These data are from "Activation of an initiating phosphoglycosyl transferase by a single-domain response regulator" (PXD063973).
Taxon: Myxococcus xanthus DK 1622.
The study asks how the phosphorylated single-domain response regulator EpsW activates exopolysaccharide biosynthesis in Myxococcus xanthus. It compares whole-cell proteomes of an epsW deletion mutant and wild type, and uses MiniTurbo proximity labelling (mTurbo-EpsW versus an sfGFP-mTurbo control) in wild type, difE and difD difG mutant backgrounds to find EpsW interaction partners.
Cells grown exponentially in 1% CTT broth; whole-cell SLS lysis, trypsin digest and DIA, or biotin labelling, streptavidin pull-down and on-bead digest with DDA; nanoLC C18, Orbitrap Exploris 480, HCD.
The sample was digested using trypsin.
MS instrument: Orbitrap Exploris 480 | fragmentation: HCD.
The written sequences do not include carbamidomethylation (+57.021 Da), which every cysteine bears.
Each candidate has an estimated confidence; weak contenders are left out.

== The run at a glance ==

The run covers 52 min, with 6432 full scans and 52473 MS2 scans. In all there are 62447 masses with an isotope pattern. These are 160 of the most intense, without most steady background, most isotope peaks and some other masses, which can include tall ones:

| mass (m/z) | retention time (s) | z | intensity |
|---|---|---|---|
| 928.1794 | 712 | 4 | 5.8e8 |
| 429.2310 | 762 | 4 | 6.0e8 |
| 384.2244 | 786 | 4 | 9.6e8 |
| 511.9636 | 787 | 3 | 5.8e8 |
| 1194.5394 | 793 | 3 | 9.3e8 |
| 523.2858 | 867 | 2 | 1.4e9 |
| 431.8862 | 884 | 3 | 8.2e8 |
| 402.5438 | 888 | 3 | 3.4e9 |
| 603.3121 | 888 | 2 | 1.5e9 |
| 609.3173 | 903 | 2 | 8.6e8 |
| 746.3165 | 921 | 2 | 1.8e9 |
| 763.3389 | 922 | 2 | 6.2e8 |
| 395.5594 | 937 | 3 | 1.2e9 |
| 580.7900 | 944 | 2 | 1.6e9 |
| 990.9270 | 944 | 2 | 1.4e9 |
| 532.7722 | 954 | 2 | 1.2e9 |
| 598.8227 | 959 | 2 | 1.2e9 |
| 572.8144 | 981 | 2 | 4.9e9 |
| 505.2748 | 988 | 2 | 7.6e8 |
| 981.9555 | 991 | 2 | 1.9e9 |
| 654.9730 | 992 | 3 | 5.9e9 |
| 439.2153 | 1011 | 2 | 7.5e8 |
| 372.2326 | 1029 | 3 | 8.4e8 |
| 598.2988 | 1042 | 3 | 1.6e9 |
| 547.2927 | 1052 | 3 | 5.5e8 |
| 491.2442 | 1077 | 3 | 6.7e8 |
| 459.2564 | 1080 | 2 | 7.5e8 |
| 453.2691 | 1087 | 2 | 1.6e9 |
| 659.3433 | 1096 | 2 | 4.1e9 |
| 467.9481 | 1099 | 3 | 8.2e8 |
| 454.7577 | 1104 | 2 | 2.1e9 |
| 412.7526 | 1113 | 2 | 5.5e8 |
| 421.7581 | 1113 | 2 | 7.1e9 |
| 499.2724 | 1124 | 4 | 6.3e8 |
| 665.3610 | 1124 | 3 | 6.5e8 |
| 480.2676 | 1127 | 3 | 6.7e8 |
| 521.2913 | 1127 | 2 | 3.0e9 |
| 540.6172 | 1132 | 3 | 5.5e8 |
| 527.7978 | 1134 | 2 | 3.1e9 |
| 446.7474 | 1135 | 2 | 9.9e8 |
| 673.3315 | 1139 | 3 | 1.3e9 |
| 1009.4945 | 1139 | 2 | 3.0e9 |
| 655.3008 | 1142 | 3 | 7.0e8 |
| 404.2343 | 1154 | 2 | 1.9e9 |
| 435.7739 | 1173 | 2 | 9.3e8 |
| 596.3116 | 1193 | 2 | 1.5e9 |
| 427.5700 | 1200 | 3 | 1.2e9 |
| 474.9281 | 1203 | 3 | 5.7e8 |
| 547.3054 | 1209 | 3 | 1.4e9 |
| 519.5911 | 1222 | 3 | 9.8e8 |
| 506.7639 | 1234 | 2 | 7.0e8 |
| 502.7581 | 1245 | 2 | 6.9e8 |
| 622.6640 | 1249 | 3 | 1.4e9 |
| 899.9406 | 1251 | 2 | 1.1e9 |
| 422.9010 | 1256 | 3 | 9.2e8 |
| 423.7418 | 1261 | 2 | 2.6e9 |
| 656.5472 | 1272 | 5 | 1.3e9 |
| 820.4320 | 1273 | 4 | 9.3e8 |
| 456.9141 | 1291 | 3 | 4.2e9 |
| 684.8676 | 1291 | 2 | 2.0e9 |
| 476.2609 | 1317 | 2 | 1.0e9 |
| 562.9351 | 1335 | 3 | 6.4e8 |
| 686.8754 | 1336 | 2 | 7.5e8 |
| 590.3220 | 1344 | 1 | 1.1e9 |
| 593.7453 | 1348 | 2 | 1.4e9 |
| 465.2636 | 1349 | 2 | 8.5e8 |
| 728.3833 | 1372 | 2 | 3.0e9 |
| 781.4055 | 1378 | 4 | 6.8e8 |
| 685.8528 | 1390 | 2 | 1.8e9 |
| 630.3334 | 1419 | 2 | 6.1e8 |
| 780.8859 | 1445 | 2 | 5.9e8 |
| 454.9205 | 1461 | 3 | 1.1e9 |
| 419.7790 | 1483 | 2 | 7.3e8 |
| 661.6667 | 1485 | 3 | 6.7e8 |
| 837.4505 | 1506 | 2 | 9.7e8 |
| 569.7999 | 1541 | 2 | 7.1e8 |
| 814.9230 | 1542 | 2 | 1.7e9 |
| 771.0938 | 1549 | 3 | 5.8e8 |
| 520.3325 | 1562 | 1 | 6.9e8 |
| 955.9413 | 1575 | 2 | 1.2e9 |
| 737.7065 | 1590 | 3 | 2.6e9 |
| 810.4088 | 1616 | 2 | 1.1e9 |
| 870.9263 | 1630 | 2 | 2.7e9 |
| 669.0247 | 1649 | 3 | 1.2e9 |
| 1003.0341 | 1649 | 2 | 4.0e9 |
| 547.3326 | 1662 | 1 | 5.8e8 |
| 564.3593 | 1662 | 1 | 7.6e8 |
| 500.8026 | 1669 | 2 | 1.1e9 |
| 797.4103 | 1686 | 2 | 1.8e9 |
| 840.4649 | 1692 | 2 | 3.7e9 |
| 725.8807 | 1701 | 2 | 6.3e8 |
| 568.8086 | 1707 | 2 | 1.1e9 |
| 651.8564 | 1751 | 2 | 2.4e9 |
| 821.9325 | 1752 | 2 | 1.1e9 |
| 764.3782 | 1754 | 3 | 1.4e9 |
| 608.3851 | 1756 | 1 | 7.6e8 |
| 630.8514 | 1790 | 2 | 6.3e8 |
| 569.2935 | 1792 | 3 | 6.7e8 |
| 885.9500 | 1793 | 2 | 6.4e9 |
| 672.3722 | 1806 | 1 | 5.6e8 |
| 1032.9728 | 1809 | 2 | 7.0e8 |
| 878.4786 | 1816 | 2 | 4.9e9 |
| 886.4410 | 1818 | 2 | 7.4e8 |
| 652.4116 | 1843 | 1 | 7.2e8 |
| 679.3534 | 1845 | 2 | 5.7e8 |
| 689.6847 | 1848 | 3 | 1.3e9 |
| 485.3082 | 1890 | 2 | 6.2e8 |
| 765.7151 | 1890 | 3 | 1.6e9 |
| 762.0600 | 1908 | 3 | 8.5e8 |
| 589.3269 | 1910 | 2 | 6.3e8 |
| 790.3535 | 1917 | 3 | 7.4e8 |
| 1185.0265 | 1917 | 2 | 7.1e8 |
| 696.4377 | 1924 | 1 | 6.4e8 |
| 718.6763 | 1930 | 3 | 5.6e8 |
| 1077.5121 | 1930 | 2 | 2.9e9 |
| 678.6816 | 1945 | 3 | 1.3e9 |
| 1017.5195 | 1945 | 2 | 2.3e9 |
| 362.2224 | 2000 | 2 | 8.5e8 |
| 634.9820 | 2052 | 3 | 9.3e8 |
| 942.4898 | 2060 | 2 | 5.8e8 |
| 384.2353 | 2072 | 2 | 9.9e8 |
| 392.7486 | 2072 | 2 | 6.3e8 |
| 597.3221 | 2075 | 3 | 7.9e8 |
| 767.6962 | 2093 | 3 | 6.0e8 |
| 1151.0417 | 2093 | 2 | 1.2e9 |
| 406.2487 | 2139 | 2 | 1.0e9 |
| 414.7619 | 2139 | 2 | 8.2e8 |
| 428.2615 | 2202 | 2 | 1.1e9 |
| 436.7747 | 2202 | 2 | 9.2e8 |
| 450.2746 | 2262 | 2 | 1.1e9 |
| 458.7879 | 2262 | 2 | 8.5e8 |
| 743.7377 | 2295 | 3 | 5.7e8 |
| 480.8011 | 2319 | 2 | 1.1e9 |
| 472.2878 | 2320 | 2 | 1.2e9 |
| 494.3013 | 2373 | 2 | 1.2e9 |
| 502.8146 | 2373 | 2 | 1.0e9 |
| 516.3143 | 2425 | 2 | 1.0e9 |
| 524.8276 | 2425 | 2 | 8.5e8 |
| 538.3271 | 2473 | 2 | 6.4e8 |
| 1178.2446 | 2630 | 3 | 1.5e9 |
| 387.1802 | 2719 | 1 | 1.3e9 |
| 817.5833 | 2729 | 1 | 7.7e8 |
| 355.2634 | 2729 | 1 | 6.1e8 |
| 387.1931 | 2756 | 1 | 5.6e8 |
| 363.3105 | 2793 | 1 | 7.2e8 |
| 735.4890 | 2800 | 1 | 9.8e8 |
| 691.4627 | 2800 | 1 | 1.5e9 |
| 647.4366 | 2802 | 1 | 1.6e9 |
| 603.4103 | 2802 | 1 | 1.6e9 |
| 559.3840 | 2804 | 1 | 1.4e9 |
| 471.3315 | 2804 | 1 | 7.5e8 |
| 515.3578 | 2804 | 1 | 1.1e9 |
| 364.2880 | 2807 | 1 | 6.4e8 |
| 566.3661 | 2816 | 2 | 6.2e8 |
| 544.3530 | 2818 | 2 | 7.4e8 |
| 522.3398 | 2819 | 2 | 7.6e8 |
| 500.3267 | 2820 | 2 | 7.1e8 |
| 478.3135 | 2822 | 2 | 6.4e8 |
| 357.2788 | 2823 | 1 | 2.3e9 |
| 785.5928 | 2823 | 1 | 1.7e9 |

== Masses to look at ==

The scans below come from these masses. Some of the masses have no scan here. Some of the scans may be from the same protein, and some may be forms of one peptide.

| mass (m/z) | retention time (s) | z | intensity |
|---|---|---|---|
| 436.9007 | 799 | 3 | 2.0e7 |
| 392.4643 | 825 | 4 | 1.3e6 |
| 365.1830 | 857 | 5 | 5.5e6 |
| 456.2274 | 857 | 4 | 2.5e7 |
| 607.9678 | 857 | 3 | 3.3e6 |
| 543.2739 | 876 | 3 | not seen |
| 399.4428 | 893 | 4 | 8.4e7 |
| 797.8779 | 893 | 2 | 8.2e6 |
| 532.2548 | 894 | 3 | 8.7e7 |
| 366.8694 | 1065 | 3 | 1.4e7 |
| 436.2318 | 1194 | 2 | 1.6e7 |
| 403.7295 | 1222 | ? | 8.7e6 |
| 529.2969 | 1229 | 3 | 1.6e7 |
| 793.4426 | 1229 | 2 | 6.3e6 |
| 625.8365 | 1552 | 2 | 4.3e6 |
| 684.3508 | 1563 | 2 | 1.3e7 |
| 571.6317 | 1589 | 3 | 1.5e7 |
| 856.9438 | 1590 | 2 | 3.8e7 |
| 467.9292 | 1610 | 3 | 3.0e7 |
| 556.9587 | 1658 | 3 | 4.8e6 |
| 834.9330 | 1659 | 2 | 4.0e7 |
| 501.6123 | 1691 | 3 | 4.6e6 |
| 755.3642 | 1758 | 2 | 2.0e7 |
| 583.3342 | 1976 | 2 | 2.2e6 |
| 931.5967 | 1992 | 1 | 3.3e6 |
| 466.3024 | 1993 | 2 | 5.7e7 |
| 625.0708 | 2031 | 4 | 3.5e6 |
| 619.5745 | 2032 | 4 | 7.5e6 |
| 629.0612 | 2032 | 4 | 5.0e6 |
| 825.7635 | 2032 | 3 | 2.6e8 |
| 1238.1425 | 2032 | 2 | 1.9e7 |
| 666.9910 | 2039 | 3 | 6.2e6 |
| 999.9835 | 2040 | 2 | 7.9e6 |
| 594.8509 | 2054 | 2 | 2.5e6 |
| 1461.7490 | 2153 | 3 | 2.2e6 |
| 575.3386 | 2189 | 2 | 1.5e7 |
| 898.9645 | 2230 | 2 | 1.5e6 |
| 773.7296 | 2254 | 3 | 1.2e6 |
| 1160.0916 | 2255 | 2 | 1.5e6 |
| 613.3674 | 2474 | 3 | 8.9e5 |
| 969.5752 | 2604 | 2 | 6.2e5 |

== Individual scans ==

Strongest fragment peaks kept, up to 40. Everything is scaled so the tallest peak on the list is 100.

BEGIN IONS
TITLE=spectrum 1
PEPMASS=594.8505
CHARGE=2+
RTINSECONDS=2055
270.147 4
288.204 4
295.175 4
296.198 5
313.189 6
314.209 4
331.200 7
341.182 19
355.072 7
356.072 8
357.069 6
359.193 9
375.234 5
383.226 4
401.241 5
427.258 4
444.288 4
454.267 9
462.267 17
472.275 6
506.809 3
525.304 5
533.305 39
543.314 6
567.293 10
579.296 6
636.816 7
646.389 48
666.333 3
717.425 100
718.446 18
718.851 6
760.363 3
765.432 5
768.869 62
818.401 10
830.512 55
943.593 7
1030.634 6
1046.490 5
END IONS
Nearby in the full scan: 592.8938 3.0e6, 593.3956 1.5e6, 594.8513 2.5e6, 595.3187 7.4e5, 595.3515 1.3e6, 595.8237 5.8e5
Putative peptide: ASSLLALASSLR
P(correct): 0.99
From: Serine/threonine protein kinase (MXAN_5886, Q1D000)
Fragment matches: y2 (288.204) | y3 (375.234) | y4 (462.267) | y5 (533.305) | y6 (646.389) | y7 (717.425) | y8 (830.512) | y9 (943.593) | y10 (1030.634) | b4 (359.193) | b5 (472.275) | b6 (543.314) | y10-H2O 2+ (506.809) | b4-H2O (341.182) | b5-H2O (454.267) | b6-H2O (525.304) | a4 (331.200) | int SLL-H2O (296.198) | int SLL (314.209) | int SSLL (401.241)

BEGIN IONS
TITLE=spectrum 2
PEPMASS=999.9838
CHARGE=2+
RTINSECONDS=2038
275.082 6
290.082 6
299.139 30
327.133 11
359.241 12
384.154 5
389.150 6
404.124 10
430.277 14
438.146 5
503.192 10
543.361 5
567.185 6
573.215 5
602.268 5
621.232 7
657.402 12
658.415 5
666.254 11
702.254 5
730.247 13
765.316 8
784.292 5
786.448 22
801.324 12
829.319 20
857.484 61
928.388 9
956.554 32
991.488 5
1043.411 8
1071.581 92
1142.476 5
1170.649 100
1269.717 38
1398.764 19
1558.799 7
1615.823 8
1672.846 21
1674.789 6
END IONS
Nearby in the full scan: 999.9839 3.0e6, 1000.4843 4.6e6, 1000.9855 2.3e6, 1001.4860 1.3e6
Putative peptide: YYGGCEVVDVAENLAIAR
P(correct): 0.99
From: Serine hydroxymethyltransferase (glyA, Q1D345)
Fragment matches: y3 (359.241) | y4 (430.277) | y5 (543.361) | y6 (657.402) | y7 (786.448) | y8 (857.484) | y9 (956.554) | y10 (1071.581) | y11 (1170.649) | y12 (1269.717) | y13 (1398.764) | y14 (1558.799) | y15 (1615.823) | y16 (1672.846) | b2 (327.133) | b3 (384.154) | b6 (730.247) | b7 (829.319) | b8 (928.388) | b9 (1043.411) | b10 (1142.476) | a2 (299.139) | a6 (702.254) | a7 (801.324) | int GGC (275.082) | int CE (290.082) | int CEV (389.150) | int GGCE (404.124) | int YGGC (438.146)

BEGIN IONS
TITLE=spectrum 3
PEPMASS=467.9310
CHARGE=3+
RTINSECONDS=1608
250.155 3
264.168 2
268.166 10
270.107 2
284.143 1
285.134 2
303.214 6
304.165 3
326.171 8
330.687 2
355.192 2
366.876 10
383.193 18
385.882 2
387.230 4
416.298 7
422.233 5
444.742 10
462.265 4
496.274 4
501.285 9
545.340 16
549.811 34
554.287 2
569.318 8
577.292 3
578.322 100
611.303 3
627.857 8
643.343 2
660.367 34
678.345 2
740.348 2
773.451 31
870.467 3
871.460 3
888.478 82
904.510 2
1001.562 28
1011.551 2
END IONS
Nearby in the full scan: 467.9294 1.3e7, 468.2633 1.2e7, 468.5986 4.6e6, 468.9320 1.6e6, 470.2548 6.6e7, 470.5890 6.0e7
Putative peptide: FVGPIDLDEIKR
P(correct): 0.99
From: STAS/SEC14 domain-containing protein (MXAN_7297, Q1CW13)
Fragment matches: y2 (303.214) | y3 (416.298) | y4 (545.340) | y5 (660.367) | y5 2+ (330.687) | y6 (773.451) | y6 2+ (387.230) | y7 (888.478) | y7 2+ (444.742) | y8 (1001.562) | y8 2+ (501.285) | y9 2+ (549.811) | y9 3+ (366.876) | y10 2+ (578.322) | y10 3+ (385.882) | y11 2+ (627.857) | b3 (304.165) | y4-H2O 2+ (264.168) | y5-NH3 (643.343) | y7-H2O (870.467) | y7-NH3 (871.460) | y10-H2O 2+ (569.318) | int GPI (268.166) | int PID (326.171) | int GPID (383.193)

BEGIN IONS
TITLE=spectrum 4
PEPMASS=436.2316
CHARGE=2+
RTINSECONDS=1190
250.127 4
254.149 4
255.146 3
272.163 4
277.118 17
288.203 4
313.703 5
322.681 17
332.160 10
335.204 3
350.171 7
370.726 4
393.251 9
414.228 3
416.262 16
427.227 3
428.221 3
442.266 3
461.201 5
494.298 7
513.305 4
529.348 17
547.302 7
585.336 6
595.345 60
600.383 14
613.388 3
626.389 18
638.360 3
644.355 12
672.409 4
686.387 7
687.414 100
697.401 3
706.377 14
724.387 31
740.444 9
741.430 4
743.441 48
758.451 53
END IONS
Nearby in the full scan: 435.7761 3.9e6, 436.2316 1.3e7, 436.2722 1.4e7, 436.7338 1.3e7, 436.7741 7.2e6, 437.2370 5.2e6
Putative peptide: FETTFVK
P(correct): 0.99
From: STAS/SEC14 domain-containing protein (MXAN_7297, Q1CW13)
Fragment matches: y3 (393.251) | y4 (494.298) | y5 (595.345) | y6 (724.387) | b2 (277.118) | y6-H2O (706.377) | b4-H2O (461.201) | a3 (350.171) | p-H2O 2+ (427.227)
Likely also present: IASALQLR, 2+, precursor 436.27. Ions: y2 (288.203) | y3 (416.262) | y4 (529.348) | y5 (600.383) | y6 (687.414) | y7 (758.451)

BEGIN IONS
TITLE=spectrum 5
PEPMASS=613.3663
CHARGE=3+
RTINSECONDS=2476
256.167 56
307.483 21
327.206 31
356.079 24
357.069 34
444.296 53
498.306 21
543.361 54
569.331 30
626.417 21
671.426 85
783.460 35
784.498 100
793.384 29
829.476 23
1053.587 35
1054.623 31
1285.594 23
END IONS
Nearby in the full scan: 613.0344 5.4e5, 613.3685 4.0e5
Putative peptide: ALALAELTGNVLQVGLVR as its M+1 isotope
P(correct): 0.90
From: Serine/threonine protein kinase (MXAN_5886, Q1D000)
Fragment matches: y4 (444.296) | y5 (543.361) | y6 (671.426) | y7 (784.498) | y10 (1054.623) | b3 (256.167) | b6 (569.331) | b8 (783.460) | b11 (1053.587)

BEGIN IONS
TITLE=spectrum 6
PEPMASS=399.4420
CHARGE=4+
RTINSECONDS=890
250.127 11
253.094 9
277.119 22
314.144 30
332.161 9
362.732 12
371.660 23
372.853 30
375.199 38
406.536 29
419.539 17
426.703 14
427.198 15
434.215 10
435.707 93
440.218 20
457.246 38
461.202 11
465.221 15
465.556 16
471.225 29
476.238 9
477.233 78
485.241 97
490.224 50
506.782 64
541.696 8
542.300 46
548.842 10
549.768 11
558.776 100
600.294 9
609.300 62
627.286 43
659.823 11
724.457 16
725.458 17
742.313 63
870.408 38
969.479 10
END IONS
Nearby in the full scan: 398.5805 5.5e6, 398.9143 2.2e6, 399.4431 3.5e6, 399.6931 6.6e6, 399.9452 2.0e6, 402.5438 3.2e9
Putative peptide: FETTFVKDHDEAR
P(correct): 0.99
From: STAS/SEC14 domain-containing protein (MXAN_7297, Q1CW13)
Fragment matches: y3 (375.199) | y4 (490.224) | y5 (627.286) | y5 2+ (314.144) | y6 (742.313) | y6 2+ (371.660) | y7 (870.408) | y7 2+ (435.707) | y8 (969.479) | y8 2+ (485.241) | y9 2+ (558.776) | y9 3+ (372.853) | y10 2+ (609.300) | y10 3+ (406.536) | y11 2+ (659.823) | y11 3+ (440.218) | b2 (277.119) | y7-H2O 2+ (426.703) | y7-NH3 2+ (427.198) | y8-H2O 2+ (476.238) | y9-H2O 2+ (549.768) | y10-H2O 2+ (600.294) | b4-H2O (461.202) | int DH (253.094)

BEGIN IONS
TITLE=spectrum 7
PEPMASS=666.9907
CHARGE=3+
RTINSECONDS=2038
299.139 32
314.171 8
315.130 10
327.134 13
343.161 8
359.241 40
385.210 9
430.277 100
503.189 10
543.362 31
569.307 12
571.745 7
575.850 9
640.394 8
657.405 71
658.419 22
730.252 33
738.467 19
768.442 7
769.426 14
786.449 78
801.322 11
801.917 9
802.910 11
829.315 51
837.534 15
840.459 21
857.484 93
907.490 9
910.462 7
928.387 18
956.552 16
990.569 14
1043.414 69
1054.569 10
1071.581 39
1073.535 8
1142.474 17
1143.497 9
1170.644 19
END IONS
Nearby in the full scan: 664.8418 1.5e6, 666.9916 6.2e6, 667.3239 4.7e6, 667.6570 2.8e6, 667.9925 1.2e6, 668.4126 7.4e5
Same neutral mass as scan 2, in a different charge state and at about the same time. The peaks in common include that scan's y4, y5, y6, y7, y8, y9, y10 and y11.
Putative peptide: YYGGCEVVDVAENLAIAR
P(correct): 0.99
From: Serine hydroxymethyltransferase (glyA, Q1D345)
Fragment matches: y3 (359.241) | y4 (430.277) | y5 (543.362) | y6 (657.405) | y7 (786.449) | y8 (857.484) | y9 (956.552) | y10 (1071.581) | y11 (1170.644) | b2 (327.134) | b6 (730.252) | b7 (829.315) | b8 (928.387) | b9 (1043.414) | b10 (1142.474) | y7-H2O (768.442) | y7-NH3 (769.426) | y7-NH3 2+ (385.210) | y8-NH3 (840.459) | a2 (299.139) | a7 (801.322) | int VVD (314.171) | int AEN (315.130)

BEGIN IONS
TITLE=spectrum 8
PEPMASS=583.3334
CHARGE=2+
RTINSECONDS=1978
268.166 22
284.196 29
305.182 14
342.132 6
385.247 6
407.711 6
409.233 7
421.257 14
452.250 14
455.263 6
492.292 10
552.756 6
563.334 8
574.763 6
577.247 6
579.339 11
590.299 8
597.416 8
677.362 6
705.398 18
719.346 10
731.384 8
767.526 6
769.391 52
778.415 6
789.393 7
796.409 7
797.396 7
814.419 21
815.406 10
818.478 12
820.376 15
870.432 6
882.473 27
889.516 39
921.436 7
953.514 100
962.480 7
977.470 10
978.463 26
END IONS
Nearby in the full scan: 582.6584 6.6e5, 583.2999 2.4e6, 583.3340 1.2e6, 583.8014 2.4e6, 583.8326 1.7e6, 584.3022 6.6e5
Putative peptide: VIALGM[+15.9949]LFTGK
P(correct): 0.99
From: STAS/SEC14 domain-containing protein (MXAN_7297, Q1CW13)
Fragment matches: y3 (305.182) | y4 (452.250) | y7 (769.391) | y8 (882.473) | y9 (953.514) | b3 (284.196) | y7-CH4SO (705.398) | y8-CH4SO (818.478) | y9-CH4SO (889.516)

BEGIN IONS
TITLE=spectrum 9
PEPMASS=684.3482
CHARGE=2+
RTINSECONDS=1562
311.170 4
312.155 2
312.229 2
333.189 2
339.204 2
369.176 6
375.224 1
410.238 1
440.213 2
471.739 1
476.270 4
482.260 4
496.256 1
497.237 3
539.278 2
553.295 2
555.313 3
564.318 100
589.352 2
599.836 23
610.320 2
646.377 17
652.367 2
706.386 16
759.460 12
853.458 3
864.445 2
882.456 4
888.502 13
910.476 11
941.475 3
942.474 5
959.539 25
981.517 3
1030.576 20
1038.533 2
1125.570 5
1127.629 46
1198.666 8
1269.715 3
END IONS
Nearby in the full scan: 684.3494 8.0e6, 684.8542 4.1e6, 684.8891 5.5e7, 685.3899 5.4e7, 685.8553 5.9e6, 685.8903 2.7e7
Putative peptide: ELSQGFPLYASR
P(correct): 0.90
From: Serine hydroxymethyltransferase (glyA, Q1D345)
Fragment matches: y3 (333.189) | y4 (496.256) | y6 (706.386) | y7 (853.458) | y8 (910.476) | y9 (1038.533) | y10 (1125.570) | b3-H2O (312.155) | b4-H2O (440.213) | b5-H2O (497.237)
Likely also present: VAAPAAELGLTEVK, 2+, precursor 684.89. Ions: b4 (339.204) | y3 (375.224) | b5 (410.238) | y4 (476.270) | y5 (589.352) | b7 (610.320) | y6 (646.377) | y7 (759.460) | y8 (888.502) | y9 (959.539) | y10 (1030.576) | y11 (1127.629) | y12 (1198.666)

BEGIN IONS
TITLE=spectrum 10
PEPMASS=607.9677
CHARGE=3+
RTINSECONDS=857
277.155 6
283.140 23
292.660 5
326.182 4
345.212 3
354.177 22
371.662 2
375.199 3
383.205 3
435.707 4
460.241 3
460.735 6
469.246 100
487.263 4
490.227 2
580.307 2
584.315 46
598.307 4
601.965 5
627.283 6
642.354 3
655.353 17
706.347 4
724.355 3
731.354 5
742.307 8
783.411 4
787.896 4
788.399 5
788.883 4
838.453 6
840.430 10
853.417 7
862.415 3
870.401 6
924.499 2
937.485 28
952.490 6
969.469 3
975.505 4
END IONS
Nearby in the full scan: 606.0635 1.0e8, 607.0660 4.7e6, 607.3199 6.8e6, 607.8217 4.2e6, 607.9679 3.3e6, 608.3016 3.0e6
Against scan 6, this peptide measures about 227.14 Da heavier. Shared peaks include that scan's y3, y4, y5, y6, y6 2+, y7, y7 2+ and y8.
Putative peptide: ARFETTFVKDHDEAR
P(correct): 0.99
From: STAS/SEC14 domain-containing protein (MXAN_7297, Q1CW13)
Fragment matches: y3 (375.199) | y4 (490.227) | y5 (627.283) | y6 (742.307) | y6 2+ (371.662) | y7 (870.401) | y7 2+ (435.707) | y8 (969.469) | b6 (706.347) | b7 (853.417) | b8 (952.490) | b10 2+ (598.307) | b12 2+ (724.355) | b13 2+ (788.883) | a8 (924.499) | p-H2O 3+ (601.965)

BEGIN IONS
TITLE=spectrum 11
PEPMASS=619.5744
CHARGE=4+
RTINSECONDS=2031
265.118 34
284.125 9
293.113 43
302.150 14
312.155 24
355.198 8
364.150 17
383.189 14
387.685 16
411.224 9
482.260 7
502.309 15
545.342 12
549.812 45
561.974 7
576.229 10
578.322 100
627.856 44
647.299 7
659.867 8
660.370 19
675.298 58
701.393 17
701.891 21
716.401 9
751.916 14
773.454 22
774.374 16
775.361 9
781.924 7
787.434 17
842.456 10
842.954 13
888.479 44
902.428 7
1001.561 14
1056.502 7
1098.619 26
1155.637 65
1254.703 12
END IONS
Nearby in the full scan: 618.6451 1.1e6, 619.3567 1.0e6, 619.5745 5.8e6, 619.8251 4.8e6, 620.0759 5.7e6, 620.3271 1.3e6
Against scan 3, this peptide measures about 1073.50 Da heavier. The peaks in common include that scan's y4, y5, y6, y7, y8, y9 2+, y10 2+ and y11 2+.
Putative peptide: YEAPDVVQATFVGPIDLDEIKR
P(correct): 0.99
From: STAS/SEC14 domain-containing protein (MXAN_7297, Q1CW13)
Fragment matches: y4 (545.342) | y5 (660.370) | y6 (773.454) | y7 (888.479) | y8 (1001.561) | y9 (1098.619) | y9 2+ (549.812) | y10 (1155.637) | y10 2+ (578.322) | y11 (1254.703) | y11 2+ (627.856) | y12 2+ (701.393) | y13 2+ (751.916) | y14 2+ (787.434) | b2 (293.113) | b3 (364.150) | b5 (576.229) | b6 (675.298) | b7 (774.374) | b8 (902.428) | y15-H2O 2+ (842.456) | y15-NH3 2+ (842.954) | b10-H2O (1056.502) | a2 (265.118) | a6 (647.299) | int APD (284.125) | int PDV (312.155) | int APDV (383.189) | int PDVV (411.224) | y12 2+ isotope (701.891)

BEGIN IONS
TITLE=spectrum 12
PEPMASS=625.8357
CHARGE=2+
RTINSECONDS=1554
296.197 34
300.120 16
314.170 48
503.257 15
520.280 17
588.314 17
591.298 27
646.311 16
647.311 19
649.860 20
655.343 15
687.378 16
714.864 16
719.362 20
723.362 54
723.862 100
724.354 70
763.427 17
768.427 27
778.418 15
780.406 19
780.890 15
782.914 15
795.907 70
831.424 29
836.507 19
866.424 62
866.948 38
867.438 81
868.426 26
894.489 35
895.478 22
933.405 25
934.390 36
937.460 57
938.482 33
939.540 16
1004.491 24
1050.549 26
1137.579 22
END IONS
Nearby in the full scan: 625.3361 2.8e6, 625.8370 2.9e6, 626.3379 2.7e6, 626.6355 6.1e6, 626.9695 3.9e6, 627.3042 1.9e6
Putative peptide: LSLAFQTVDEK
P(correct): 0.99
From: Serine/threonine protein kinase (MXAN_5886, Q1D000)
Fragment matches: y5 (591.298) | y6 (719.362) | y7 (866.424) | y8 (937.460) | y9 (1050.549) | y10 (1137.579) | b3-H2O (296.197)
Likely also present: SVKPGDALIGLPSSGLHSNGYSLAR, 4+, precursor 624.84. Ions: b7 (655.343) | b8 (768.427) | y8 (867.438) | y9 (1004.491)

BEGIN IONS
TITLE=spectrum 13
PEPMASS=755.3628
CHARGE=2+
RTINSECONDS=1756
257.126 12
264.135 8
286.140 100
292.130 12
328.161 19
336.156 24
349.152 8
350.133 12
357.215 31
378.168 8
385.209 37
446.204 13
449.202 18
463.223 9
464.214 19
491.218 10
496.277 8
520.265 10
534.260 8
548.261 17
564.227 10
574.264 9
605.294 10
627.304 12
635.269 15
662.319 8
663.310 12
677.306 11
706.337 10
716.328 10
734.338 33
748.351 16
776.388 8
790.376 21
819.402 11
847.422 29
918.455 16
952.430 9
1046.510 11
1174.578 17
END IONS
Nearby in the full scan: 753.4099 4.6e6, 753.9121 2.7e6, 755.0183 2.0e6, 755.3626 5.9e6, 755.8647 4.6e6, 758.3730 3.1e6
Putative peptide: AVDVYGEIAQQYGP
P(correct): 0.99
From: STAS/SEC14 domain-containing protein (MXAN_7297, Q1CW13)
Fragment matches: y3 (336.156) | y4 (464.214) | y6 (663.310) | y7 (776.388) | b3 (286.140) | b4 (385.209) | b6 (605.294) | b7 (734.338) | b8 (847.422) | b9 (918.455) | b10 (1046.510) | b11 (1174.578) | y4-H2O (446.204) | b7-H2O (716.328) | a4 (357.215) | a7 (706.337) | int QQ (257.126) | int QY-CO (264.135) | int QY (292.130) | int AQQ (328.161) | int QYG (349.152) | int YGE (350.133) | int DVY (378.168) | int VYGE (449.202) | int YGEI (463.223)

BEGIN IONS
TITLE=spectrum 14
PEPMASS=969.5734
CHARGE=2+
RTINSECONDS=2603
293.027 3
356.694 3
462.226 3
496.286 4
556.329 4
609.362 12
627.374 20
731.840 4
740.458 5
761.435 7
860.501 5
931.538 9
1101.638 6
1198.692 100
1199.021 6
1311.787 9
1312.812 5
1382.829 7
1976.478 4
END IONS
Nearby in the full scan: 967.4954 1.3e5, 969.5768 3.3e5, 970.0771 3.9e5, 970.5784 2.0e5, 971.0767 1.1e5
Putative peptide: TLVELALPGLAVPAAFVTR
P(correct): 0.90
From: Serine/threonine protein kinase (MXAN_5886, Q1D000)
Fragment matches: y7 (761.435) | y8 (860.501) | y9 (931.538) | y11 (1101.638) | y12 (1198.692) | y13 (1311.787) | y14 (1382.829) | b5 (556.329) | b6 (627.374) | b7 (740.458) | b6-H2O (609.362)

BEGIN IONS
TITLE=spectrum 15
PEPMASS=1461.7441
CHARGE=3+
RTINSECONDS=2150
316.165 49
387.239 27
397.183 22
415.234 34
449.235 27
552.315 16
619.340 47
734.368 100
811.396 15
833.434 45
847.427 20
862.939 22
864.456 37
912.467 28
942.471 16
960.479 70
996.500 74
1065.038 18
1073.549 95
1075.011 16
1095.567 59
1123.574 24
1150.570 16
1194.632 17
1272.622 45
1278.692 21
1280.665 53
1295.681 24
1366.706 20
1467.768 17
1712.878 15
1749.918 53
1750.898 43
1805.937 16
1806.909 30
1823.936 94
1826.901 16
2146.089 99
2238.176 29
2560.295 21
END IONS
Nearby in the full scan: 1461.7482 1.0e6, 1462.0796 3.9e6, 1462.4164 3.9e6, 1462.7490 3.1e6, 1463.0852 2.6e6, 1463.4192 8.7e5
Putative peptide: no reliable match

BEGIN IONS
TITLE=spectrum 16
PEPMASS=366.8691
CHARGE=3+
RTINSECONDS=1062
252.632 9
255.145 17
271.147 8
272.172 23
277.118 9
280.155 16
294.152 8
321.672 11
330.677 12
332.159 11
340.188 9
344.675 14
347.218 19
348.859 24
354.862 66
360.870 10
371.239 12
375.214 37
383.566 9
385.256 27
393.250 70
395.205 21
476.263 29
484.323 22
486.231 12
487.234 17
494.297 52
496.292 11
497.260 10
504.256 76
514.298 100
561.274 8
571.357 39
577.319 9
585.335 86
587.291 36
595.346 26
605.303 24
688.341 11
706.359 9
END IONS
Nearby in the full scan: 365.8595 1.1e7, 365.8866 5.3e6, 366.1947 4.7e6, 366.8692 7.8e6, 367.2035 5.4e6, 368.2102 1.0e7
Compared with scan 4, this peptide measures about 227.14 Da heavier. The peaks in common include scan 4's y3, y4 and y5. Shifted by that mass: that scan's b2 to 504.256 (b4 here).
Putative peptide: ARFETTFVK
P(correct): 0.99
From: STAS/SEC14 domain-containing protein (MXAN_7297, Q1CW13)
Fragment matches: y3 (393.250) | y4 (494.297) | y5 (595.346) | b3 (375.214) | b4 (504.256) | b4 2+ (252.632) | b5 (605.303) | b4-NH3 (487.234) | b5-H2O (587.291) | b5-H2O 2+ (294.152) | b6-H2O (688.341) | b6-H2O 2+ (344.675) | a3 (347.218) | a4 (476.263) | p-H2O 3+ (360.870) | int FE (277.118)

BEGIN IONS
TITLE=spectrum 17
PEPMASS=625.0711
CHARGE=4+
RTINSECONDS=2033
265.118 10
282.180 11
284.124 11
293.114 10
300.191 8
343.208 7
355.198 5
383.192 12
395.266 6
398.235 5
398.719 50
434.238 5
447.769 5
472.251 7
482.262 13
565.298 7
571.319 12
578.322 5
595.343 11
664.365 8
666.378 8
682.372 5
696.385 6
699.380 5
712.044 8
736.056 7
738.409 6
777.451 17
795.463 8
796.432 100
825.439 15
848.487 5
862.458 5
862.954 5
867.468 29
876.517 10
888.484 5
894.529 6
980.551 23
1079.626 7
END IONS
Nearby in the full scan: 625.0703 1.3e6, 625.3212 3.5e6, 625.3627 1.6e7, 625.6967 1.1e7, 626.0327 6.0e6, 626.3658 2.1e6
Putative peptide: not identified

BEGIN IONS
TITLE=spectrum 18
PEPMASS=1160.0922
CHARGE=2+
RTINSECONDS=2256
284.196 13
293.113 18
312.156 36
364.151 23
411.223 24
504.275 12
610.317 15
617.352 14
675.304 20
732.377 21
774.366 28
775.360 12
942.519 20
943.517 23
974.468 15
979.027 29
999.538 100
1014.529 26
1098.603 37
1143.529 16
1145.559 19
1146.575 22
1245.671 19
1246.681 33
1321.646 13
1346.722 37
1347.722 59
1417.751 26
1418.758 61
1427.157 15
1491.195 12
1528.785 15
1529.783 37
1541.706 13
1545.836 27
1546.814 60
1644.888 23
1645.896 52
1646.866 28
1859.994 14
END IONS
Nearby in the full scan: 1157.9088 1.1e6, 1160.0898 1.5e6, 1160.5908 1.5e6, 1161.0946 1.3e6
Compared with scan 11, the neutral mass is about 156.10 Da lighter. Shared peaks include scan 11's b2, b3, b6 and b7. Moved by the same mass: that scan's y5 to 504.275 (y4 here), y6 to 617.352 (y5 here), y7 to 732.377 (y6 here), y9 to 942.519 (y8 here), y10 to 999.538 (y9 here).
Putative peptide: YEAPDVVQATFVGPIDLDEIK
P(correct): 0.99
From: STAS/SEC14 domain-containing protein (MXAN_7297, Q1CW13)
Fragment matches: y4 (504.275) | y5 (617.352) | y6 (732.377) | y8 (942.519) | y9 (999.538) | y10 (1098.603) | y11 (1245.671) | y12 (1346.722) | y13 (1417.751) | y14 (1545.836) | y15 (1644.888) | b2 (293.113) | b3 (364.151) | b6 (675.304) | b7 (774.366) | y14-NH3 (1528.785) | int PDV (312.156) | int PDVV (411.223) | int PDVVQA (610.317) | y8 isotope (943.517) | y12 isotope (1347.722)

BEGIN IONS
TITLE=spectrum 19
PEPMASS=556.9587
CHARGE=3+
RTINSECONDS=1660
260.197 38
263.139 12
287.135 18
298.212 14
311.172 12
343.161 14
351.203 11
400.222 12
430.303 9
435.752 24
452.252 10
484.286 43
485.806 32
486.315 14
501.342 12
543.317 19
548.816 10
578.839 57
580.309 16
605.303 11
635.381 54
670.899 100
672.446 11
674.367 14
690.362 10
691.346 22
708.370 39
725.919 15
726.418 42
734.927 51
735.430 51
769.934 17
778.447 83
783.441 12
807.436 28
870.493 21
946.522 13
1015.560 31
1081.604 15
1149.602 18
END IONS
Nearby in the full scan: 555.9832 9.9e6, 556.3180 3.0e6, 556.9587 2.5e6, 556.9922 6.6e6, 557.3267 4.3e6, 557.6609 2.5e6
Putative peptide: GTVYVGADVVQQTFGK
P(correct): 0.90
From: STAS/SEC14 domain-containing protein (MXAN_7297, Q1CW13)
Fragment matches: y3 (351.203) | y4 (452.252) | y5 (580.309) | y6 (708.370) | y7 (807.436) | y11 (1149.602) | y6-H2O (690.362) | y6-NH3 (691.346)

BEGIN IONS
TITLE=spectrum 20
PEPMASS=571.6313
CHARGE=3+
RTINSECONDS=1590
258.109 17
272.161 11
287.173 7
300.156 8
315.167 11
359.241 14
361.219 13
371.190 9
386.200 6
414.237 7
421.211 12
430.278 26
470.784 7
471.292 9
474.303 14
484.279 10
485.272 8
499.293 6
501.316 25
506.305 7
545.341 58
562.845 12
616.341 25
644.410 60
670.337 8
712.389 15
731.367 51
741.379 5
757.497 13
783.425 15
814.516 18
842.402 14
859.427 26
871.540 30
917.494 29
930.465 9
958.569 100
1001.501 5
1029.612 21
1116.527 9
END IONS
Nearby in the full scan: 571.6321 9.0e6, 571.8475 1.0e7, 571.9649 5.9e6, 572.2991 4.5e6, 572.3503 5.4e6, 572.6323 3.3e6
Putative peptide: LIGEALDAAQDDAALAR
P(correct): 0.99
From: Serine hydroxymethyltransferase (glyA, Q1D345)
Fragment matches: y3 (359.241) | y4 (430.278) | y5 (501.316) | y6 (616.341) | y7 (731.367) | y8 (859.427) | y9 (930.465) | y10 (1001.501) | y11 (1116.527) | b5 (484.279) | b7 (712.389) | b8 (783.425) | y8-NH3 (842.402) | y8-H2O 2+ (421.211) | int GEA (258.109) | int IGE (300.156) | int IGEA (371.190)
Likely also present: LASGGLVALSVR, 2+, precursor 571.85. Ions: b3 (272.161) | y3 (361.219) | b5 (386.200) | y4 (474.303) | y5 (545.341) | y6 (644.410) | y7 (757.497) | y8 (814.516) | y9 (871.540) | y10 (958.569) | y11 (1029.612)

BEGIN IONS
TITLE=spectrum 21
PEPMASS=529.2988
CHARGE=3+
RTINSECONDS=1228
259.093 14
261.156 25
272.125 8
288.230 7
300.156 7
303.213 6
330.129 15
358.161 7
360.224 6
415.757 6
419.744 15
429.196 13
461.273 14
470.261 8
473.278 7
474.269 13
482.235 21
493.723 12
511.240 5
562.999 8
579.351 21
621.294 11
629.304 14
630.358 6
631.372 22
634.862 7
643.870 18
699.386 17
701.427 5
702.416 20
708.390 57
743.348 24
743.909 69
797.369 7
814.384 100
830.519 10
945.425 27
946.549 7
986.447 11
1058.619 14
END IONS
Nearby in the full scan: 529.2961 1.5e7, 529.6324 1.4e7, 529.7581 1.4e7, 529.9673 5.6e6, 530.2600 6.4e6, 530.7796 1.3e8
Putative peptide: VAEEVLDKAGITVNK
P(correct): 0.99
From: Serine hydroxymethyltransferase (glyA, Q1D345)
Fragment matches: y2 (261.156) | y3 (360.224) | y4 (461.273) | y6 (631.372) | y7 (702.416) | y8 (830.519) | y8 2+ (415.757) | y9 2+ (473.278) | y10 (1058.619) | y11 2+ (579.351) | y12 2+ (643.870) | y13 2+ (708.390) | y14 2+ (743.909) | b3 (300.156) | b4 (429.196) | y12-H2O 2+ (634.862) | y13-H2O 2+ (699.386) | int EE (259.093) | int AEE (330.129) | int EEV (358.161)

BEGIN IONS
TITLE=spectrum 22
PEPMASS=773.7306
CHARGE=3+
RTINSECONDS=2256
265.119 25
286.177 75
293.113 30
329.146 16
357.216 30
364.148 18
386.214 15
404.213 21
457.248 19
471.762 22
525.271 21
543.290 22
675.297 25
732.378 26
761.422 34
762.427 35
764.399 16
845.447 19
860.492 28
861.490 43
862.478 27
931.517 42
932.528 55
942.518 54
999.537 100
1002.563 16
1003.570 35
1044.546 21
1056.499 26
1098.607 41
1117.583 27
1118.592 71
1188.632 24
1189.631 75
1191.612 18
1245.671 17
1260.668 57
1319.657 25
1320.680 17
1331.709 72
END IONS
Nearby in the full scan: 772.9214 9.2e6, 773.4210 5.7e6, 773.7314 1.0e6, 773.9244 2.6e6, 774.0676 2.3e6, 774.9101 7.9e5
Same neutral mass as scan 18, in a different charge state and at about the same time. Recurring here: that scan's b2, b3, b6, y6, y8, y9, y10 and y11.
Putative peptide: YEAPDVVQATFVGPIDLDEIK
P(correct): 0.90
From: STAS/SEC14 domain-containing protein (MXAN_7297, Q1CW13)
Fragment matches: y6 (732.378) | y8 (942.518) | y8 2+ (471.762) | y9 (999.537) | y10 (1098.607) | y11 (1245.671) | b2 (293.113) | b3 (364.148) | b6 (675.297) | y14-H2O 2+ (764.399) | b10-H2O (1056.499) | a2 (265.119)
Likely also present: TLAAADAAVMLIDAAK, 2+, precursor 772.92. Ions: b3 (286.177) | b4 (357.216) | y4 (404.213) | y7 (761.422) | y8 (860.492) | y10 (1002.563) | y12 (1188.632)

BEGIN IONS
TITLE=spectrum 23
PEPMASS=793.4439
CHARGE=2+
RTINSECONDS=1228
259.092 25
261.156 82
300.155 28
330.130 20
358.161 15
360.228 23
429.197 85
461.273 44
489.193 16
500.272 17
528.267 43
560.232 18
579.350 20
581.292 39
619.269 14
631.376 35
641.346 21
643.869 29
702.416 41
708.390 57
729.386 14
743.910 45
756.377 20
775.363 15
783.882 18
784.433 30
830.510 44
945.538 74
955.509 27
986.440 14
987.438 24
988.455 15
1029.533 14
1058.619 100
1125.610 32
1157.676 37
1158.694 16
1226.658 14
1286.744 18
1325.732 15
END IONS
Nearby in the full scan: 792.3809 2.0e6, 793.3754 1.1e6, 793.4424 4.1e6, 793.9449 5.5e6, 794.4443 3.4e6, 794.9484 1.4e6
The same neutral mass as scan 21, in a different charge state and at about the same time. The peaks in common include scan 21's y6, y7, y8, y10, y11 2+, y12 2+, y13 2+ and y14 2+.
Putative peptide: VAEEVLDKAGITVNK
P(correct): 0.99
From: Serine hydroxymethyltransferase (glyA, Q1D345)
Fragment matches: y2 (261.156) | y3 (360.228) | y4 (461.273) | y6 (631.376) | y7 (702.416) | y8 (830.510) | y9 (945.538) | y10 (1058.619) | y11 2+ (579.350) | y12 (1286.744) | y12 2+ (643.869) | y13 2+ (708.390) | y14 2+ (743.910) | b3 (300.155) | b4 (429.197) | b5 (528.267) | b6 (641.346) | b7 (756.377) | b9 (955.509) | b11 (1125.610) | b12 (1226.658) | b13 (1325.732) | a5 (500.272) | p-H2O 2+ (784.433) | int EE (259.092) | int AEE (330.130) | int EEV (358.161)

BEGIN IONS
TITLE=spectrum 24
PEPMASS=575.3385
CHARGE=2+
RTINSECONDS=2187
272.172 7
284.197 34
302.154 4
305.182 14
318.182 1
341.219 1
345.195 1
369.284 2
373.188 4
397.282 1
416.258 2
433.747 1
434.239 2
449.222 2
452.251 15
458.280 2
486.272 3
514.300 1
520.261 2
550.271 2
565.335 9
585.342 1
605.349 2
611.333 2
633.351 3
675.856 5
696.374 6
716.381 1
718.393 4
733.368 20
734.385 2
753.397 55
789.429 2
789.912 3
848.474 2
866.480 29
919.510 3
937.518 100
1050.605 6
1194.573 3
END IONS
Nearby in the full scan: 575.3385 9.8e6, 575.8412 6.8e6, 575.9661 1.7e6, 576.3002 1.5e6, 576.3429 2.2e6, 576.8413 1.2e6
Relative to scan 8, this peptide measures about 15.99 Da lighter. The peaks in common include that scan's b3, y3 and y4. Shifted by that mass: that scan's y7 to 753.397, y8 to 866.480, y9 to 937.518.
Putative peptide: VIALGMLFTGK
P(correct): 0.99
From: STAS/SEC14 domain-containing protein (MXAN_7297, Q1CW13)
Fragment matches: y3 (305.182) | y4 (452.251) | y5 (565.335) | y6 (696.374) | y7 (753.397) | y8 (866.480) | y8 2+ (433.747) | y9 (937.518) | y10 (1050.605) | b3 (284.197) | b4 (397.282) | b6 (585.342) | y4-H2O (434.239) | y8-H2O (848.474) | y9-H2O (919.510) | a4 (369.284) | int LGM (302.154) | int ALGM (373.188) | int GMLF (449.222)

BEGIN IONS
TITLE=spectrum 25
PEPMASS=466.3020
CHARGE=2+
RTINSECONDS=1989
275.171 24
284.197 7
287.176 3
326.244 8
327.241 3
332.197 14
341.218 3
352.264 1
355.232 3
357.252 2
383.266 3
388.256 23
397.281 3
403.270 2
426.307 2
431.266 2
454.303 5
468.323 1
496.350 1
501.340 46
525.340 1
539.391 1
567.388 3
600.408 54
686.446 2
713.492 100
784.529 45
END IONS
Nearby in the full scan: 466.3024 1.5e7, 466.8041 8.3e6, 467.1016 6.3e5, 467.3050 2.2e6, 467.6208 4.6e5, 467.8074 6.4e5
Putative peptide: FALVLLGAK
P(correct): 0.99
From: DNA-directed RNA polymerase subunit omega (rpoZ, Q1D2S6)
Fragment matches: y3 (275.171) | y4 (388.256) | y5 (501.340) | y6 (600.408) | y7 (713.492) | y7 2+ (357.252) | y8 (784.529) | b3 (332.197) | b4 (431.266) | a4 (403.270) | int ALV (284.197) | int LVL (326.244) | int LLGA (355.232) | int VLLG (383.266) | int ALVL (397.281)

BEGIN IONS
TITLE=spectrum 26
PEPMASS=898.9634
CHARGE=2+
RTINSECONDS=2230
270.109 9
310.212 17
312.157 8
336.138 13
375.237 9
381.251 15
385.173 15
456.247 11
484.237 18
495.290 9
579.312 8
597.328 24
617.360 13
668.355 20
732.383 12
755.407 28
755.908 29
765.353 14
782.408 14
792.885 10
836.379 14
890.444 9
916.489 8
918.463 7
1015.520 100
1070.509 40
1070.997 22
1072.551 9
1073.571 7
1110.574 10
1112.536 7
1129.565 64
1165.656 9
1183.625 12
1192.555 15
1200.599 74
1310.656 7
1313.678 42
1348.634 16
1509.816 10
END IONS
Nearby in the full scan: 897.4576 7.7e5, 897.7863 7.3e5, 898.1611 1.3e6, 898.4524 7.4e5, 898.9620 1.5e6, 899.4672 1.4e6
Putative peptide: ATDPVLANPWDEILSR
P(correct): 0.99
From: Serine/threonine protein kinase (MXAN_5886, Q1D000)
Fragment matches: y3 (375.237) | y5 (617.360) | y6 (732.383) | y7 (918.463) | y8 (1015.520) | y9 (1129.565) | y10 (1200.599) | y11 (1313.678) | y13 (1509.816) | y13 2+ (755.407) | b4 (385.173) | b5 (484.237) | b6 (597.328) | b7 (668.355) | b8 (782.408) | y9-NH3 (1112.536) | b3-H2O (270.109) | b6-H2O (579.312) | a5 (456.247) | p-NH3 2+ (890.444) | int PVL (310.212) | int DPV (312.157) | int PVLA (381.251) | int PVLAN (495.290) | y13 2+ isotope (755.908)

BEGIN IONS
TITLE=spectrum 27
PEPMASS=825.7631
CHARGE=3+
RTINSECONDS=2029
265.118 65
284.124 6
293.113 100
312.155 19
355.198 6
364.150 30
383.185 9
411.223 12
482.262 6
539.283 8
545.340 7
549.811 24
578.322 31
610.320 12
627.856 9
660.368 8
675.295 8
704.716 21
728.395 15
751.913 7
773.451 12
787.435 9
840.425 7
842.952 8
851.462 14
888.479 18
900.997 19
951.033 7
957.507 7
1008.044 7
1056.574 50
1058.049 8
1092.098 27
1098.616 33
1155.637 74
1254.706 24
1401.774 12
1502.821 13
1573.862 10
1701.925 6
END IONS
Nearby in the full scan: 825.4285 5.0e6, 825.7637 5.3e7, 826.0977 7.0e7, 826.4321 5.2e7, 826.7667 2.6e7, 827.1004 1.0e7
Same neutral mass as scan 11, in a different charge state and at about the same time. Shared peaks include scan 11's y9, y9 2+, y10, y10 2+, y11, y11 2+, y13 2+ and y14 2+.
Putative peptide: YEAPDVVQATFVGPIDLDEIKR
P(correct): 0.99
From: STAS/SEC14 domain-containing protein (MXAN_7297, Q1CW13)
Fragment matches: y4 (545.340) | y5 (660.368) | y6 (773.451) | y7 (888.479) | y9 (1098.616) | y9 2+ (549.811) | y10 (1155.637) | y10 2+ (578.322) | y11 (1254.706) | y11 2+ (627.856) | y12 (1401.774) | y13 (1502.821) | y13 2+ (751.913) | y14 (1573.862) | y14 2+ (787.435) | y15 (1701.925) | y15 2+ (851.462) | y16 2+ (900.997) | y18 2+ (1008.044) | y19 2+ (1056.574) | y19 3+ (704.716) | y20 2+ (1092.098) | y20 3+ (728.395) | b2 (293.113) | b3 (364.150) | b6 (675.295) | y15-NH3 2+ (842.952) | a2 (265.118) | int APD (284.124) | int PDV (312.155) | int PDVV (411.223) | int PDVVQ (539.283) | int PDVVQA (610.320)

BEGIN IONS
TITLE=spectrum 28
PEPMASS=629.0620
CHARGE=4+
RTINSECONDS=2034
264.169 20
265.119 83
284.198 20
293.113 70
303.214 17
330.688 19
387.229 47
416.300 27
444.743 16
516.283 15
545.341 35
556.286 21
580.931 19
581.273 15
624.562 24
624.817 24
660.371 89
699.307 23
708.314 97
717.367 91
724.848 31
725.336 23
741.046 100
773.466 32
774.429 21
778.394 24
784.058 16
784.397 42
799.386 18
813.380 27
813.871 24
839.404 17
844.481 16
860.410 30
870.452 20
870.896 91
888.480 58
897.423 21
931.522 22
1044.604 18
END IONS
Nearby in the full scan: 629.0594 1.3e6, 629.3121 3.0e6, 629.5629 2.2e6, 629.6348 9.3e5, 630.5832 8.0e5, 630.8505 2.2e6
Putative peptide: YEAPDVVQATFVGPIDLDEIKR + a calcium ion in place of two protons (+37.947 Da) (site open)
P(correct): 0.40
From: STAS/SEC14 domain-containing protein (MXAN_7297, Q1CW13), if the peptide is right
Fragment matches: y2 (303.214) | y3 (416.300) | y4 (545.341) | y5 (660.371) | y5 2+ (330.688) | y6 2+ (387.229) | y7 (888.480) | y7 2+ (444.743) | y19 3+ (717.367) | y20 3+ (741.046) | y21 3+ (784.058) | b2 (293.113) | y4-H2O 2+ (264.169) | a2 (265.119) | p-H2O 4+ (624.562) | p-H2O 4+ isotope (624.817) | y21 3+ isotope (784.397)

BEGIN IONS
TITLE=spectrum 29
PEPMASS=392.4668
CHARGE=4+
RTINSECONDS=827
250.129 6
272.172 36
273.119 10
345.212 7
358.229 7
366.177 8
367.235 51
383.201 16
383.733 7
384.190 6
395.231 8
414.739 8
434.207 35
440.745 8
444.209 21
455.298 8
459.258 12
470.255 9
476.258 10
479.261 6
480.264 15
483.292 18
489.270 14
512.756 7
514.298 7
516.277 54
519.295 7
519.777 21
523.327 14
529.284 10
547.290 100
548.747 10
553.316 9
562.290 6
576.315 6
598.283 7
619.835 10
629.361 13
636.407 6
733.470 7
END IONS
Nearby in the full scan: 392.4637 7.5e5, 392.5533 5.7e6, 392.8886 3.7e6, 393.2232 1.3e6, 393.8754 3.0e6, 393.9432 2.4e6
Putative peptide: SQLSLSADTHRPVR
P(correct): 0.65
From: SWIM zinc finger domain protein (MXAN_6260, Q1CYY4), if the peptide is right
Fragment matches: y7 2+ (440.745) | y8 2+ (476.258) | y9 2+ (519.777) | y10 2+ (576.315) | y11 2+ (619.835)
Likely also present: AKEDPLKTFK, 3+, precursor 392.89. Ions: y3 (395.231) | b4 (444.209) | y4 (523.327) | y5 (636.407)

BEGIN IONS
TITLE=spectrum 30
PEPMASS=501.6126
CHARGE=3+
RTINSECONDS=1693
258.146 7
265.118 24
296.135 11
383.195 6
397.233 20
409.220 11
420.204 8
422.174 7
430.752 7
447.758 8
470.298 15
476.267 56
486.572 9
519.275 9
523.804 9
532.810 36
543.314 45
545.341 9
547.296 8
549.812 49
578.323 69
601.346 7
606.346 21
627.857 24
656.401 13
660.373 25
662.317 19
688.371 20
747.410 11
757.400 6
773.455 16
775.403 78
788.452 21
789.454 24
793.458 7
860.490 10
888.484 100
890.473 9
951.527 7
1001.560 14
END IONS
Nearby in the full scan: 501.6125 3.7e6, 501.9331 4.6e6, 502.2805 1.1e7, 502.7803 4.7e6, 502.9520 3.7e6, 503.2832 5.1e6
Relative to scan 3, the neutral mass is about 101.04 Da heavier. Shared peaks include scan 3's y4, y5, y6, y7, y8, y9 2+, y10 2+ and y11 2+.
Putative peptide: TFVGPIDLDEIKR
P(correct): 0.99
From: STAS/SEC14 domain-containing protein (MXAN_7297, Q1CW13)
Fragment matches: y4 (545.341) | y5 (660.373) | y6 (773.455) | y7 (888.484) | y8 (1001.560) | y9 2+ (549.812) | y10 2+ (578.323) | y11 2+ (627.857) | int GPID (383.195)

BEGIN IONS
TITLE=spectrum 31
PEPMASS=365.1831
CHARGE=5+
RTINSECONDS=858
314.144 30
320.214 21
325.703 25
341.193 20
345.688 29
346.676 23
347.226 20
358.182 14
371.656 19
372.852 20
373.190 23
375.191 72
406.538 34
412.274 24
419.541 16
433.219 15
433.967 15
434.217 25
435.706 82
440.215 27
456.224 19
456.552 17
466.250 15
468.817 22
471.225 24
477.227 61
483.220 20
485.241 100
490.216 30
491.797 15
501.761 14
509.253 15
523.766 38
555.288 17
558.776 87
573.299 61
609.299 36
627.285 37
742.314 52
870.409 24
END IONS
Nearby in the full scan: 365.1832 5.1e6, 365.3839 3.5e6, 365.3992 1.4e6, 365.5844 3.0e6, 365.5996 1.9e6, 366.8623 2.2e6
Same neutral mass as scan 10, at another charge and at about the same time. Shared peaks include that scan's y3, y5, y6, y6 2+, y7 and y7 2+.
Putative peptide: ARFETTFVKDHDEAR
P(correct): 0.99
From: STAS/SEC14 domain-containing protein (MXAN_7297, Q1CW13)
Fragment matches: y3 (375.191) | y5 (627.285) | y5 2+ (314.144) | y6 (742.314) | y6 2+ (371.656) | y7 (870.409) | y7 2+ (435.706) | y8 2+ (485.241) | y9 2+ (558.776) | y9 3+ (372.852) | y10 2+ (609.299) | y10 3+ (406.538) | y11 3+ (440.215) | b3-NH3 (358.182) | p 4+ (456.224) | int RFE (433.219) | y9 3+ isotope (373.190)

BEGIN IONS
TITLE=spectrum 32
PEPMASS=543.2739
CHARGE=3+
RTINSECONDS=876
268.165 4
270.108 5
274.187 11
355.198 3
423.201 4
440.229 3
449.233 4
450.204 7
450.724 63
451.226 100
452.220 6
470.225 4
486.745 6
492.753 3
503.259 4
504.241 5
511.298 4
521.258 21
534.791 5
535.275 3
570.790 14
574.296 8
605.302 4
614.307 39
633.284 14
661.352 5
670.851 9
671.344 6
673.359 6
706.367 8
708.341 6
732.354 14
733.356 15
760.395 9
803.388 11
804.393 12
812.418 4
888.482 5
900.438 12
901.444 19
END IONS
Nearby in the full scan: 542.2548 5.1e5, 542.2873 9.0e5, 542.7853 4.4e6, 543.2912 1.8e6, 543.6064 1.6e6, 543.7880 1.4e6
Putative peptide: ESALSVGSHSVAAQER
P(correct): 0.99
From: Hemagglutinin (MXAN_0411, Q1DF91)
Fragment matches: y4 (503.259) | y5 (574.296) | y6 (673.359) | y7 (760.395) | y8 2+ (449.233) | y9 2+ (492.753) | y10 2+ (521.258) | y11 2+ (570.790) | y12 2+ (614.307) | y13 2+ (670.851) | y14 2+ (706.367) | y8-H2O 2+ (440.229) | y12-H2O 2+ (605.302) | b3-H2O (270.108) | b5-H2O (470.225)
Likely also present: LAPAVEEAER, 2+, precursor 542.79. Ions: y4 (504.241) | y5 (633.284) | y6 (732.354) | y7 (803.388) | y8 (900.438)

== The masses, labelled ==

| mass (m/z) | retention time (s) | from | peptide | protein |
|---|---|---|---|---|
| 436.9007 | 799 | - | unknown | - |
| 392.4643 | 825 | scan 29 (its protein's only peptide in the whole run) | SQLSLSADTHRPVR (uncertain) | SWIM zinc finger domain protein (Q1CYY4), if the peptide is right (rests on one peptide) |
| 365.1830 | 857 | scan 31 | ARFETTFVKDHDEAR | STAS/SEC14 domain-containing protein (Q1CW13) |
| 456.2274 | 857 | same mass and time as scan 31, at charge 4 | ARFETTFVKDHDEAR | STAS/SEC14 domain-containing protein (Q1CW13) |
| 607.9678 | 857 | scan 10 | ARFETTFVKDHDEAR | STAS/SEC14 domain-containing protein (Q1CW13) |
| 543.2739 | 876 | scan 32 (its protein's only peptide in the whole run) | ESALSVGSHSVAAQER | Hemagglutinin (Q1DF91) (rests on one peptide) |
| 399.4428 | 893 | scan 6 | FETTFVKDHDEAR | STAS/SEC14 domain-containing protein (Q1CW13) |
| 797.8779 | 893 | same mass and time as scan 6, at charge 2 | FETTFVKDHDEAR | STAS/SEC14 domain-containing protein (Q1CW13) |
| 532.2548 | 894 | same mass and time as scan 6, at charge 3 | FETTFVKDHDEAR | STAS/SEC14 domain-containing protein (Q1CW13) |
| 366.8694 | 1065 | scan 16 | ARFETTFVK | STAS/SEC14 domain-containing protein (Q1CW13) |
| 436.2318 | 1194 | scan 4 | FETTFVK | STAS/SEC14 domain-containing protein (Q1CW13) |
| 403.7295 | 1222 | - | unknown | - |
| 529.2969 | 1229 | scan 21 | VAEEVLDKAGITVNK | glyA |
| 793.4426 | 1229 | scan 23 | VAEEVLDKAGITVNK | glyA |
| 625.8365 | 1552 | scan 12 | LSLAFQTVDEK | Serine/threonine protein kinase (Q1D000) |
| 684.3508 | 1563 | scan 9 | ELSQGFPLYASR | glyA |
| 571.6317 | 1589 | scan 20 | LIGEALDAAQDDAALAR | glyA |
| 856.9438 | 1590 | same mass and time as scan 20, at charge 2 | LIGEALDAAQDDAALAR | glyA |
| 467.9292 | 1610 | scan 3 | FVGPIDLDEIKR | STAS/SEC14 domain-containing protein (Q1CW13) |
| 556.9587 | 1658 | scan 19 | GTVYVGADVVQQTFGK | STAS/SEC14 domain-containing protein (Q1CW13) |
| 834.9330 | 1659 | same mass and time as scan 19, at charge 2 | GTVYVGADVVQQTFGK | STAS/SEC14 domain-containing protein (Q1CW13) |
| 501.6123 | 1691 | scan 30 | TFVGPIDLDEIKR | STAS/SEC14 domain-containing protein (Q1CW13) |
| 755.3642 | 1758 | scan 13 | AVDVYGEIAQQYGP | STAS/SEC14 domain-containing protein (Q1CW13) |
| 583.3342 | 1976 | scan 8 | VIALGM[+15.9949]LFTGK | STAS/SEC14 domain-containing protein (Q1CW13) |
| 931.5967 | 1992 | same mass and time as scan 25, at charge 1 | FALVLLGAK | rpoZ |
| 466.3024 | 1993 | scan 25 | FALVLLGAK | rpoZ |
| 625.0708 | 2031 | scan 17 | unknown | - |
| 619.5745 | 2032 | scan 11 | YEAPDVVQATFVGPIDLDEIKR | STAS/SEC14 domain-containing protein (Q1CW13) |
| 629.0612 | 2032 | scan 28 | YEAPDVVQATFVGPIDLDEIKR with a calcium ion in place of two protons (+37.947 Da); the site is not settled (only a guess) | STAS/SEC14 domain-containing protein (Q1CW13), if the peptide is right |
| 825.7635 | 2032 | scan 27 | YEAPDVVQATFVGPIDLDEIKR | STAS/SEC14 domain-containing protein (Q1CW13) |
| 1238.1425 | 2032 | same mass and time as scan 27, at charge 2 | YEAPDVVQATFVGPIDLDEIKR | STAS/SEC14 domain-containing protein (Q1CW13) |
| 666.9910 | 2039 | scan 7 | YYGGCEVVDVAENLAIAR | glyA |
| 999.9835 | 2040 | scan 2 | YYGGCEVVDVAENLAIAR | glyA |
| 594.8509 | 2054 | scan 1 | ASSLLALASSLR | Serine/threonine protein kinase (Q1D000) |
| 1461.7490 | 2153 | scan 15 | unknown | - |
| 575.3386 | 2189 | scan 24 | VIALGMLFTGK | STAS/SEC14 domain-containing protein (Q1CW13) |
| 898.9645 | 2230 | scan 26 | ATDPVLANPWDEILSR | Serine/threonine protein kinase (Q1D000) |
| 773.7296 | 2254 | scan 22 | YEAPDVVQATFVGPIDLDEIK | STAS/SEC14 domain-containing protein (Q1CW13) |
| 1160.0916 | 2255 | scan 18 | YEAPDVVQATFVGPIDLDEIK | STAS/SEC14 domain-containing protein (Q1CW13) |
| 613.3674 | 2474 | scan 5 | ALALAELTGNVLQVGLVR as its M+1 isotope | Serine/threonine protein kinase (Q1D000) |
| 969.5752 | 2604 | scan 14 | TLVELALPGLAVPAAFVTR | Serine/threonine protein kinase (Q1D000) |

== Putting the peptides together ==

- Scans 1, 5, 12, 14 and 26: 5 peptides of Serine/threonine protein kinase (MXAN_5886, Q1D000). These scans cover residues 468-478, 495-513, 1089-1104, 1123-1140 and 1169-1180 of its 1194 residues.
- Scans 2, 7, 9, 20, 21 and 23: 4 peptides of Serine hydroxymethyltransferase (glyA, Q1D345). These scans cover residues 63-80, 329-343, 382-398 and 405-416 of its 418 residues.
- Scans 3, 4, 6, 8, 10, 11, 13, 16, 18, 19, 22, 24, 27, 30 and 31: 11 peptides of STAS/SEC14 domain-containing protein (MXAN_7297, Q1CW13). These scans cover residues 28-63 and 94-135 of its 150 residues. Scan 28 may belong here too.